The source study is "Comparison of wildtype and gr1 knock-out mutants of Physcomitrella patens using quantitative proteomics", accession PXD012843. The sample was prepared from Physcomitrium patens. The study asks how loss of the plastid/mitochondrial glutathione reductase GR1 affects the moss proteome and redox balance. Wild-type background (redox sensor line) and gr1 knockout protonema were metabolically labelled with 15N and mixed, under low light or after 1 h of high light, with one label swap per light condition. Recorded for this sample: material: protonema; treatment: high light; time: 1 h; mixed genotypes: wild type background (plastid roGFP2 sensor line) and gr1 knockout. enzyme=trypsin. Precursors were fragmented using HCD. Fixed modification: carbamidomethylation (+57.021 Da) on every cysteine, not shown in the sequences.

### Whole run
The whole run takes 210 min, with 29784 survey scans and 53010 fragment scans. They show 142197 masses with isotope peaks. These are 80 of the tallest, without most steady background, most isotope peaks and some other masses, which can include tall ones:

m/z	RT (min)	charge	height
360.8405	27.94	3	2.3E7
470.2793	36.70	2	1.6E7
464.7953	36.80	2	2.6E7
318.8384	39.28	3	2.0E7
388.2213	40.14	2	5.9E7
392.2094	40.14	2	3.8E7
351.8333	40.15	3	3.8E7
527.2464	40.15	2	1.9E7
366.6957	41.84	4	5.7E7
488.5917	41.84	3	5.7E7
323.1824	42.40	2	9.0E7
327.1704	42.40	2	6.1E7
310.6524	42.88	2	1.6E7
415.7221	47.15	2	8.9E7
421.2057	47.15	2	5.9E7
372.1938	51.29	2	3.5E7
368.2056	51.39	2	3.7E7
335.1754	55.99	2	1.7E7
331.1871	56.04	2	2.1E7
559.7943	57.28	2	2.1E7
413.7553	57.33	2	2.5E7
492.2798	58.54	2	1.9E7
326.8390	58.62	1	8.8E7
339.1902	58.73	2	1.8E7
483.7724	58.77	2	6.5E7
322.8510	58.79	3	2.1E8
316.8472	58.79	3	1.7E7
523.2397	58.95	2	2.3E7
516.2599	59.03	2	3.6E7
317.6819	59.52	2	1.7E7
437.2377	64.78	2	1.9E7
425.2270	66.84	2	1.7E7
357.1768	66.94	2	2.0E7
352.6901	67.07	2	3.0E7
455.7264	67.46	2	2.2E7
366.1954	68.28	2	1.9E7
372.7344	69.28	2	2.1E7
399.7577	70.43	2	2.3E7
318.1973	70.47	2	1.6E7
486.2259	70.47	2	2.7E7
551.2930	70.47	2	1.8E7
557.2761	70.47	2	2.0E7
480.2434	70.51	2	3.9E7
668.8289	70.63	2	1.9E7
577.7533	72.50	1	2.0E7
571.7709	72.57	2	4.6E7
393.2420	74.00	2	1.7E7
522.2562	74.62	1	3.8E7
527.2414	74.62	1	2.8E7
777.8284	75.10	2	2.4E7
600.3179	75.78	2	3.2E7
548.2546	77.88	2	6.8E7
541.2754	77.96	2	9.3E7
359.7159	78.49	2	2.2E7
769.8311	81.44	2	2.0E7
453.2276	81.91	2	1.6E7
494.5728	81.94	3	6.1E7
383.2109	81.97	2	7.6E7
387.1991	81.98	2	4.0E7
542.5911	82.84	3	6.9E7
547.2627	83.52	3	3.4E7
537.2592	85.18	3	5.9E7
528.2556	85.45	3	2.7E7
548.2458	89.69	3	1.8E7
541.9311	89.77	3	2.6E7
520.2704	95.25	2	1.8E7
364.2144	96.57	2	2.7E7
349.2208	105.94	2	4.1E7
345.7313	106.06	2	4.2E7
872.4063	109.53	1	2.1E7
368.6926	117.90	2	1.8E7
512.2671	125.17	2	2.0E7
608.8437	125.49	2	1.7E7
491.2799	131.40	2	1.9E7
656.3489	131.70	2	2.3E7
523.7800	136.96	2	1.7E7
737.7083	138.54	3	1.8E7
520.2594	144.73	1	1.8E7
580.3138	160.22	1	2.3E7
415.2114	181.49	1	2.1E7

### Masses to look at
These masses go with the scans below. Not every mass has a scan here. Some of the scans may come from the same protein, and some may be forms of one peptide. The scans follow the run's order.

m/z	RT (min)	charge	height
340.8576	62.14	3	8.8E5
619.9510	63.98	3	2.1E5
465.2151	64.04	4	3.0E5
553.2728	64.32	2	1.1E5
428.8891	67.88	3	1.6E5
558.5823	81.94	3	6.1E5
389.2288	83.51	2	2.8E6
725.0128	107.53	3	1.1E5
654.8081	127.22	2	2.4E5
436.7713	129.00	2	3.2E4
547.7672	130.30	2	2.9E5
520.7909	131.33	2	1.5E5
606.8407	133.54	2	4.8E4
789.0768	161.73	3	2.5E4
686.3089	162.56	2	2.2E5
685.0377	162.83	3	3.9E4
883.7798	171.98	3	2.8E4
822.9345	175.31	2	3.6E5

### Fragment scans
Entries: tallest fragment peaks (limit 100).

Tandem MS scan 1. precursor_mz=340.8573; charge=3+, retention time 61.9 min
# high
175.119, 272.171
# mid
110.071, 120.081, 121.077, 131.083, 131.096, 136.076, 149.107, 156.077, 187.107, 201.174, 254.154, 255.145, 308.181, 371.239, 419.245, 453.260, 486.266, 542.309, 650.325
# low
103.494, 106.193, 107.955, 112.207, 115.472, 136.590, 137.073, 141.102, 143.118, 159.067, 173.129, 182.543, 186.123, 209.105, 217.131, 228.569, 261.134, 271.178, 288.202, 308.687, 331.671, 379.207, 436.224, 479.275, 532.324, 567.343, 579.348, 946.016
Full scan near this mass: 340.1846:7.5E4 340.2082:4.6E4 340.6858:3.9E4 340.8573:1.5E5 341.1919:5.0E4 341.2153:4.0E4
Matches: {"GLHAGVDVPR": "firm, 99%"}
Source protein: Aldehyde dehydrogenase domain-containing protein (LOC112282775, A0A2K1KKP5)
Peaks accounted for: 175.119 = y1 | 272.171 = y2 | 136.590 = y2 2+ | 371.239 = y3 | 186.123 = y3 2+ | 486.266 = y4 | 379.207 = b4 | 650.325 = b7 | 255.145 = y2-NH3 | 143.118 = a2 | 110.071 = H immonium

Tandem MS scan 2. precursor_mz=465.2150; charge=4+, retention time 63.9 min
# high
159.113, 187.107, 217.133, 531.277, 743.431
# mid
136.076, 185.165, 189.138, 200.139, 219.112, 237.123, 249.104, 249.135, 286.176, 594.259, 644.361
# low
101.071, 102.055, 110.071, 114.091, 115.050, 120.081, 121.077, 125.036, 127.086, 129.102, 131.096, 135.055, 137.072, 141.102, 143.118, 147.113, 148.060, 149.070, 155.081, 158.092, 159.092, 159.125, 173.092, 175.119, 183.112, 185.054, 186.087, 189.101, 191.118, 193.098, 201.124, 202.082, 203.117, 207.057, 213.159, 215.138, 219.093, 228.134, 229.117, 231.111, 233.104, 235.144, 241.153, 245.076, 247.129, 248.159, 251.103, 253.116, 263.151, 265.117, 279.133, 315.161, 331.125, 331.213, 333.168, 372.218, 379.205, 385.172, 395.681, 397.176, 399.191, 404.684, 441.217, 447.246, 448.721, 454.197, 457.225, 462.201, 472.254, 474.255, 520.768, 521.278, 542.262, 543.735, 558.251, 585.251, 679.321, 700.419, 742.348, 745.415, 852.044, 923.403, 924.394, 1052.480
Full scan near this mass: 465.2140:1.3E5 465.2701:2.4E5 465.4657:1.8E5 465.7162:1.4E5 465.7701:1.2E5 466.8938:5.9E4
Matches: {"NISNEITYDEHTHER": "firm, 99%"}
Source protein: Cytochrome b-c1 complex subunit Rieske, mitochondrial (LOC112276141, A0A2K1IIJ4)
Peaks accounted for: 175.119 = y1 | 441.217 = y3 | 542.262 = y4 | 679.321 = y5 | 404.684 = y6 2+ | 923.403 = y7 | 462.201 = y7 2+ | 543.735 = y8 2+ | 594.259 = y9 2+ | 228.134 = b2 | 315.161 = b3 | 558.251 = b5 | 158.092 = y1-NH3 | 395.681 = y6-H2O 2+ | 585.251 = y9-H2O 2+ | 200.139 = a2 | 102.055 = E immonium | 110.071 = H immonium | 136.076 = Y immonium

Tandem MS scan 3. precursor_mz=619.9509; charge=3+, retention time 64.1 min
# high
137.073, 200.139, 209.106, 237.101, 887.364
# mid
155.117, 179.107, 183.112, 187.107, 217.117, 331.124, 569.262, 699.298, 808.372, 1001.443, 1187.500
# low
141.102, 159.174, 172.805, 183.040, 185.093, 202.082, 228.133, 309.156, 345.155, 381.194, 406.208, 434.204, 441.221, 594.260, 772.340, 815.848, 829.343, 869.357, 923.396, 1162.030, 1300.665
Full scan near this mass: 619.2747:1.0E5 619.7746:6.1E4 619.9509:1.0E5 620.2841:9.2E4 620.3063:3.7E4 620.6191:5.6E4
The same neutral mass as scan 2, in a different charge state and at about the same time. The peaks in common include that scan's b2, y3, y7 and y9 2+.
Matches: {"NISNEITYDEHTHER": "good, 90%"}
Source protein: Cytochrome b-c1 complex subunit Rieske, mitochondrial (LOC112276141, A0A2K1IIJ4)
Peaks accounted for: 441.221 = y3 | 808.372 = y6 | 923.396 = y7 | 1187.500 = y9 | 594.260 = y9 2+ | 772.340 = y12 2+ | 815.848 = y13 2+ | 228.133 = b2 | 200.139 = a2 | 331.124 = internal SNE

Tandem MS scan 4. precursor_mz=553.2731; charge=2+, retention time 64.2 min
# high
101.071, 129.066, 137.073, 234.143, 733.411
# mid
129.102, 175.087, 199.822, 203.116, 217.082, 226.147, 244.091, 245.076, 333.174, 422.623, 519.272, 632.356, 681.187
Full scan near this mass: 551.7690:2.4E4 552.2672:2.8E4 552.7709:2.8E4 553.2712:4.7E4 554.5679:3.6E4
Matches: {"GADETLEGVSK": "firm, 99%"}
Source protein: tRNA (guanine(9)-N(1))-methyltransferase (LOC112288890, A0A7I4BU38)
Peaks accounted for: 234.143 = y2 | 519.272 = y5 | 632.356 = y6 | 733.411 = y7 | 129.066 = b2 | 244.091 = b3 | 129.102 = y1-H2O | 101.071 = a2 | 217.082 = internal DE-CO | 245.076 = internal DE

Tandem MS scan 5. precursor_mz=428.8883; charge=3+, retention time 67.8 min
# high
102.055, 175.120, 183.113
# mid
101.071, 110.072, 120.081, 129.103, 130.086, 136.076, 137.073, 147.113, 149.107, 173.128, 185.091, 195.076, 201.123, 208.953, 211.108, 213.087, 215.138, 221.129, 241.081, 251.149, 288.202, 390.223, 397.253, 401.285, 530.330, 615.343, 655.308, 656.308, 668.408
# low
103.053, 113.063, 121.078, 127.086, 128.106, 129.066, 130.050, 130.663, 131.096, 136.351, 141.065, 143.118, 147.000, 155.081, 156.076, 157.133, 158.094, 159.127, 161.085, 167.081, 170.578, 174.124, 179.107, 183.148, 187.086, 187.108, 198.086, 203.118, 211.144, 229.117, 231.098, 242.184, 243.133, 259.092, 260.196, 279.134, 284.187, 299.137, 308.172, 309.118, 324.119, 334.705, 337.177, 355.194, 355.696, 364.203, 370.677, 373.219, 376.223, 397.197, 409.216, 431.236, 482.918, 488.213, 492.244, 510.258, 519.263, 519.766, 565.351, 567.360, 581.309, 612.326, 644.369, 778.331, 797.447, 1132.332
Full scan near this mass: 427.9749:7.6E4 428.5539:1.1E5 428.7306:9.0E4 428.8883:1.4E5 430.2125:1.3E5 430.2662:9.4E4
Matches: {"EVEEETGIHIK selected as M+1": "firm, 99%"}
Source protein: Nudix hydrolase domain-containing protein (LOC112291990, A0A2K1JCU7)
Peaks accounted for: 147.113 = y1 | 260.196 = y2 | 397.253 = y3 | 567.360 = y5 | 284.187 = y5 2+ | 668.408 = y6 | 334.705 = y6 2+ | 797.447 = y7 | 229.117 = b2 | 129.103 = y1-H2O | 130.086 = y1-NH3 | 242.184 = y2-H2O | 390.223 = y7-H2O 2+ | 519.263 = y9-H2O 2+ | 519.766 = y9-NH3 2+ | 211.108 = b2-H2O | 102.055 = a1 | 201.123 = a2 | 308.172 = internal GIH | 409.216 = internal TGIH | 110.072 = H immonium

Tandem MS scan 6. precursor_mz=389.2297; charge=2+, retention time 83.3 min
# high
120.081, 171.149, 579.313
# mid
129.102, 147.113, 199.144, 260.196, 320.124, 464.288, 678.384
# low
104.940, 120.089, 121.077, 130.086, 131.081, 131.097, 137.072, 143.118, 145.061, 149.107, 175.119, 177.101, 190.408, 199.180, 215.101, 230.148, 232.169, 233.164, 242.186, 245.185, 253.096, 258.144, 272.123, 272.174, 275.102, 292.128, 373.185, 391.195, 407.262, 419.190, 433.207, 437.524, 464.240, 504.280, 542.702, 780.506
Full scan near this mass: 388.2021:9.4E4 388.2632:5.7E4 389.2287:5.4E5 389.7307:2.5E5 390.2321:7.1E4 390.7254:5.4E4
Matches: {"VVDGFIK": "firm, 99%"}
Source protein: Uncharacterized protein (A0A7I4A875)
Peaks accounted for: 147.113 = y1 | 260.196 = y2 | 407.262 = y3 | 464.288 = y4 | 579.313 = y5 | 678.384 = y6 | 199.144 = b2 | 129.102 = y1-H2O | 130.086 = y1-NH3 | 242.186 = y2-H2O | 171.149 = a2 | 215.101 = internal VD | 272.123 = internal VDG | 320.124 = internal DGF | 419.190 = internal VDGF | 433.207 = internal DGFI | 120.081 = F immonium

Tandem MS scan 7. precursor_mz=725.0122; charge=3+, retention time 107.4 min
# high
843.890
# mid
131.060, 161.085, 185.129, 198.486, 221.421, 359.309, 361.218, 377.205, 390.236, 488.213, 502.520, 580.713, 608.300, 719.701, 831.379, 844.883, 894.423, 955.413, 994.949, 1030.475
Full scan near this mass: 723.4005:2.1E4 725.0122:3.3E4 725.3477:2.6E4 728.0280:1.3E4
Matches: {"LANSTPMNELRDPEEDSVR": "good, 90%"}
Source protein: Cytochrome b-c1 complex subunit Rieske, mitochondrial (LOC112276141, A0A2K1IIJ4)
Peaks accounted for: 361.218 = y3 | 831.379 = y7 | 608.300 = y10 2+ | 843.890 = y14 2+ | 894.423 = y15 2+ | 994.949 = y17 2+ | 1030.475 = y18 2+ | 185.129 = b2 | 488.213 = internal MNEL

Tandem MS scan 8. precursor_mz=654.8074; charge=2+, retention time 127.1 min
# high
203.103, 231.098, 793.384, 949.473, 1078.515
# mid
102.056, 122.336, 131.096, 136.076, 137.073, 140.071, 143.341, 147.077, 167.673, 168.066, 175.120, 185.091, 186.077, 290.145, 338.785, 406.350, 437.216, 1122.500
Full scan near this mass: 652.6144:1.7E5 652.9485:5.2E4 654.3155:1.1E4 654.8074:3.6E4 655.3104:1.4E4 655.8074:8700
Matches: {"TEEGVENLFDR": "firm, 99%"}
Source protein: methylenetetrahydrofolate reductase (NADH) (LOC112276809, A9U4S7)
Peaks accounted for: 175.120 = y1 | 290.145 = y2 | 437.216 = y3 | 793.384 = y6 | 949.473 = y8 | 1078.515 = y9 | 231.098 = b2 | 203.103 = a2 | 102.056 = E immonium

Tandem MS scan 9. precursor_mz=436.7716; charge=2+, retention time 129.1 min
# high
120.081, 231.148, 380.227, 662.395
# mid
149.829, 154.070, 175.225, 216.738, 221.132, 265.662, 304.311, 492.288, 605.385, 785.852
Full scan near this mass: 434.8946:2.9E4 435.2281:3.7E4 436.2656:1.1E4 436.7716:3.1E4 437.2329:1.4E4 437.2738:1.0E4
Matches: {"LPGIVFAR": "good, 95%"}
Source protein: Nudix hydrolase domain-containing protein (LOC112291990, A0A2K1JCU7)
Peaks accounted for: 492.288 = y4 | 605.385 = y5 | 662.395 = y6 | 380.227 = y7 2+ | 120.081 = F immonium

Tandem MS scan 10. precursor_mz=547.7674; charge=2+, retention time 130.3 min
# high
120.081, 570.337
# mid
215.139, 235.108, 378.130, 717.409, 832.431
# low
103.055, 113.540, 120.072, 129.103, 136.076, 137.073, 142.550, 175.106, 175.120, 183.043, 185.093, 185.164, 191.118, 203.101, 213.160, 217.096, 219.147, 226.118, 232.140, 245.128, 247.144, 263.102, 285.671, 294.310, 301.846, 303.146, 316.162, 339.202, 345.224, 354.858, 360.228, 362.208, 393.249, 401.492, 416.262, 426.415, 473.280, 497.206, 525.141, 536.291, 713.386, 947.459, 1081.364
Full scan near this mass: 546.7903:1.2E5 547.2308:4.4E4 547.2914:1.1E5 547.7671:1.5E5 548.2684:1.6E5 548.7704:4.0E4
Matches: {"FDDFPQLGR": "firm, 99%"}
Source protein: Tr-type G domain-containing protein (LOC112278346, A0A2K1IAA5)
Peaks accounted for: 175.120 = y1 | 232.140 = y2 | 345.224 = y3 | 473.280 = y4 | 570.337 = y5 | 285.671 = y5 2+ | 717.409 = y6 | 832.431 = y7 | 947.459 = y8 | 263.102 = b2 | 378.130 = b3 | 235.108 = a2 | 226.118 = internal PQ | 245.128 = internal FP | 339.202 = internal PQL | 120.081 = F immonium

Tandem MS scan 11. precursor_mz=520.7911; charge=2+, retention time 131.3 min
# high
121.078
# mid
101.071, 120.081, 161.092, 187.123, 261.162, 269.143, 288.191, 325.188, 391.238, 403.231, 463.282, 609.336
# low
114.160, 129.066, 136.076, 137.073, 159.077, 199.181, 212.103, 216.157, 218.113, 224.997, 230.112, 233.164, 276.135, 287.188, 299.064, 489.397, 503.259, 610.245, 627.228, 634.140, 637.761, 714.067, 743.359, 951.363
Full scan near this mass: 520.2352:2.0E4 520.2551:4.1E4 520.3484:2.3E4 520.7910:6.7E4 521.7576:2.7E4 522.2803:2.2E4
Matches: {"NPLVGGAITGAA": "good, 85%"}
Source protein: Uncharacterized protein (A0A7I4A875)
Peaks accounted for: 161.092 = y2 | 218.113 = y3 | 212.103 = b2 | 325.188 = b3 | 609.336 = b7

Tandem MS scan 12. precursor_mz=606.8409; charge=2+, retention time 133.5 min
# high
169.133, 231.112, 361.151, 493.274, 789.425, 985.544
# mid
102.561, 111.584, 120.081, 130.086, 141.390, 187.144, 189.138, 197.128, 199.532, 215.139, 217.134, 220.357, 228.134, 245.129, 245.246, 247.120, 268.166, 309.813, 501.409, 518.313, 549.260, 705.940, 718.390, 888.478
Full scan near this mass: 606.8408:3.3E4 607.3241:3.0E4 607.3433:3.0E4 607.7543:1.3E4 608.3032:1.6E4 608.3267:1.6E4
Matches: {"LNPVAAEFVPR": "firm, 99%"}
Source protein: Tr-type G domain-containing protein (LOC112278346, A0A2K1IAA5)
Peaks accounted for: 518.313 = y4 | 718.390 = y6 | 789.425 = y7 | 888.478 = y8 | 985.544 = y9 | 493.274 = y9 2+ | 228.134 = b2 | 268.166 = internal PVA | 120.081 = F immonium

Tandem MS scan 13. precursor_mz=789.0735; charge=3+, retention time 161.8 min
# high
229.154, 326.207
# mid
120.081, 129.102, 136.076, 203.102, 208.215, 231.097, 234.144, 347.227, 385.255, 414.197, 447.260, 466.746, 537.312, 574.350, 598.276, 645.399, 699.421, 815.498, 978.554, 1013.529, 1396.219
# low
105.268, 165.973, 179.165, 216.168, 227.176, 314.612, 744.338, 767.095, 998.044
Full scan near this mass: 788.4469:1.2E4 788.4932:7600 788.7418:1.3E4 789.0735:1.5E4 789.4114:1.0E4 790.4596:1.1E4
Matches: {"TEEEALALANDTQYGLAGAVISK selected as M+1": "good, 90%"}
Source protein: Aldehyde dehydrogenase domain-containing protein (LOC112282775, A0A2K1KKP5)
Peaks accounted for: 234.144 = y2 | 347.227 = y3 | 574.350 = y6 | 645.399 = y7 | 815.498 = y9 | 978.554 = y10 | 231.097 = b2 | 744.338 = b7 | 129.102 = y1-H2O | 203.102 = a2 | 414.197 = internal LAND | 136.076 = Y immonium

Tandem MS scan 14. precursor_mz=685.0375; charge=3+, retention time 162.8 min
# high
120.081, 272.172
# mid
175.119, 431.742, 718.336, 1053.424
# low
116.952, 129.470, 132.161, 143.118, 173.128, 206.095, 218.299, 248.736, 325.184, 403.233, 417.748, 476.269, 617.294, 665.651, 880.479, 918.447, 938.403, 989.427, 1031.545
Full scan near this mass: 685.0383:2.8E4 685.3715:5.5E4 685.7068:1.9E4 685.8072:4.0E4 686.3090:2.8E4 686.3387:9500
Matches: {"NPLVGGAITGAALSLTETDPR": "good, 90%"}
Source protein: Uncharacterized protein (A0A7I4A875)
Peaks accounted for: 175.119 = y1 | 272.172 = y2 | 617.294 = y5 | 718.336 = y6 | 918.447 = y8 | 1031.545 = y9 | 325.184 = b3 | 880.479 = b10

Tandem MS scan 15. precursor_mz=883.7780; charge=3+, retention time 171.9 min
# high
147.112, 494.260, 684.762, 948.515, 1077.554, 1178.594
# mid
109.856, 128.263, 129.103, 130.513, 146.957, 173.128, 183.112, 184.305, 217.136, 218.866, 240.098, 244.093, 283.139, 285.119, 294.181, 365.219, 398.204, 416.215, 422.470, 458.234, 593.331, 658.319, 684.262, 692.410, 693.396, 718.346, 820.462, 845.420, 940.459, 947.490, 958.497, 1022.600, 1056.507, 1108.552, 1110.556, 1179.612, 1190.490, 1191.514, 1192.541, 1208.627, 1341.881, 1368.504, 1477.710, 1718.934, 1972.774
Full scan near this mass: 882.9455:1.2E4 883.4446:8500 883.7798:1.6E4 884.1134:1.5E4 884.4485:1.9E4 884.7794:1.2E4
Matches: {"LSGGTPANFLDVGGNATEQQVVEAFK": "firm, 99%"}
Source protein: Succinate--CoA ligase [ADP-forming] subunit beta, mitochondrial (LOC112273605, A0A2K1IU67)
Peaks accounted for: 147.112 = y1 | 294.181 = y2 | 365.219 = y3 | 183.112 = y3 2+ | 494.260 = y4 | 593.331 = y5 | 692.410 = y6 | 820.462 = y7 | 948.515 = y8 | 1077.554 = y9 | 1178.594 = y10 | 1477.710 = y14 | 416.215 = b5 | 845.420 = b9 | 958.497 = b10 | 129.103 = y1-H2O | 1108.552 = y21-H2O 2+ | 398.204 = b5-H2O | 1056.507 = b11-NH3 | 173.128 = a2 | 283.139 = internal PAN | 658.319 = internal PANFLD

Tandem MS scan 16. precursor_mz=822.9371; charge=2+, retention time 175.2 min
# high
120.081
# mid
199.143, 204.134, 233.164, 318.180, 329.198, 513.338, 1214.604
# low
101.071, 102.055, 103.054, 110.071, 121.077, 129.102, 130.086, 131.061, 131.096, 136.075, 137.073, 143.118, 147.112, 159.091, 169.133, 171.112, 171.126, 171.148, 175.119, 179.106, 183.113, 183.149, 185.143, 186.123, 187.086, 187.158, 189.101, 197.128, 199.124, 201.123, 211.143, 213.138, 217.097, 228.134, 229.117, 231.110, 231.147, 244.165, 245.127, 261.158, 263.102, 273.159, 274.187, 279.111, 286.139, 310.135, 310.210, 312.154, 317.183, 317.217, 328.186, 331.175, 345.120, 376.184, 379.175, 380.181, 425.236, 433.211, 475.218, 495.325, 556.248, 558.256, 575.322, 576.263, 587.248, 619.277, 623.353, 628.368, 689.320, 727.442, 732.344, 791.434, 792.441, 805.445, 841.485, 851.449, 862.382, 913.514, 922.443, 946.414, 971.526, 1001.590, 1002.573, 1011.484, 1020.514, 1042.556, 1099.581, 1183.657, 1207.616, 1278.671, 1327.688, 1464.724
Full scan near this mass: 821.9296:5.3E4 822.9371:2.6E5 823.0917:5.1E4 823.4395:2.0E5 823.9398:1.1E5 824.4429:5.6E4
Matches: {"GLFIDGEWVDPVLGK": "firm, 99%"}
Source protein: Aldehyde dehydrogenase domain-containing protein (LOC112282775, A0A2K1KKP5)
Peaks accounted for: 147.112 = y1 | 204.134 = y2 | 317.217 = y3 | 513.338 = y5 | 628.368 = y6 | 727.442 = y7 | 913.514 = y8 | 1042.556 = y9 | 1099.581 = y10 | 1214.604 = y11 | 1327.688 = y12 | 171.112 = b2 | 318.180 = b3 | 129.102 = y1-H2O | 130.086 = y1-NH3 | 186.123 = y2-H2O | 143.118 = a2 | 169.133 = internal PV-CO | 197.128 = internal PV | 201.123 = internal ID-CO | 229.117 = internal ID | 233.164 = internal LF-CO | 261.158 = internal LF | 286.139 = internal IDG | 310.210 = internal PVL | 312.154 = internal VDP | 376.184 = internal FID | 425.236 = internal DPVL | 102.055 = E immonium | 120.081 = F immonium | 159.091 = W immonium

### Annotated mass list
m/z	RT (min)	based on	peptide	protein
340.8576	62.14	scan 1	GLHAGVDVPR	Aldehyde dehydrogenase domain-containing protein (A0A2K1KKP5)
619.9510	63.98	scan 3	NISNEITYDEHTHER	Cytochrome b-c1 complex subunit Rieske, mitochondrial (A0A2K1IIJ4)
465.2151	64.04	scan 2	NISNEITYDEHTHER	Cytochrome b-c1 complex subunit Rieske, mitochondrial (A0A2K1IIJ4)
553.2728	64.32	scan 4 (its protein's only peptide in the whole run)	GADETLEGVSK	tRNA (guanine(9)-N(1))-methyltransferase (A0A7I4BU38) (rests on one peptide)
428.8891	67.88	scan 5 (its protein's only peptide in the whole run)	EVEEETGIHIK selected as M+1	Nudix hydrolase domain-containing protein (A0A2K1JCU7) (rests on one peptide)
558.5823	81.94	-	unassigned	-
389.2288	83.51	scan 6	VVDGFIK	Uncharacterized protein (A0A7I4A875)
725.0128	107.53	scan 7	LANSTPMNELRDPEEDSVR	Cytochrome b-c1 complex subunit Rieske, mitochondrial (A0A2K1IIJ4)
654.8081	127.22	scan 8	TEEGVENLFDR	methylenetetrahydrofolate reductase (NADH) (A9U4S7)
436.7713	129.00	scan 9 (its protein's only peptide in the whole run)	LPGIVFAR	Nudix hydrolase domain-containing protein (A0A2K1JCU7) (rests on one peptide)
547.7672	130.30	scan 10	FDDFPQLGR	Tr-type G domain-containing protein (A0A2K1IAA5)
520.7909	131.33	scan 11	NPLVGGAITGAA	Uncharacterized protein (A0A7I4A875)
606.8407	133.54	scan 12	LNPVAAEFVPR	Tr-type G domain-containing protein (A0A2K1IAA5)
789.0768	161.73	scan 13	TEEEALALANDTQYGLAGAVISK selected as M+1	Aldehyde dehydrogenase domain-containing protein (A0A2K1KKP5)
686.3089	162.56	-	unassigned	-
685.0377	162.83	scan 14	NPLVGGAITGAALSLTETDPR	Uncharacterized protein (A0A7I4A875)
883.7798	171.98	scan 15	LSGGTPANFLDVGGNATEQQVVEAFK	Succinate--CoA ligase [ADP-forming] subunit beta, mitochondrial (A0A2K1IU67)
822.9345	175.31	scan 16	GLFIDGEWVDPVLGK	Aldehyde dehydrogenase domain-containing protein (A0A2K1KKP5)

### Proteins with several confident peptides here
- Scans 1, 13 and 16: 3 peptides of Aldehyde dehydrogenase domain-containing protein (LOC112282775, A0A2K1KKP5). These scans cover residues 54-63, 65-79 and 462-484 of its 559 residues.
- Scans 2, 3 and 7: 2 peptides of Cytochrome b-c1 complex subunit Rieske, mitochondrial (LOC112276141, A0A2K1IIJ4). These scans cover residues 90-104 and 188-206 of its 276 residues.
- Scans 5 and 9: 2 peptides of Nudix hydrolase domain-containing protein (LOC112291990, A0A2K1JCU7). These scans cover residues 169-176 and 230-240 of its 348 residues.
- Scans 6, 11 and 14: 3 peptides of Uncharacterized protein (A0A7I4A875). These scans cover residues 127-133 and 200-220 of its 246 residues.
- Scans 10 and 12: 2 peptides of Tr-type G domain-containing protein (LOC112278346, A0A2K1IAA5). These scans cover residues 42-52 and 541-549 of its 576 residues.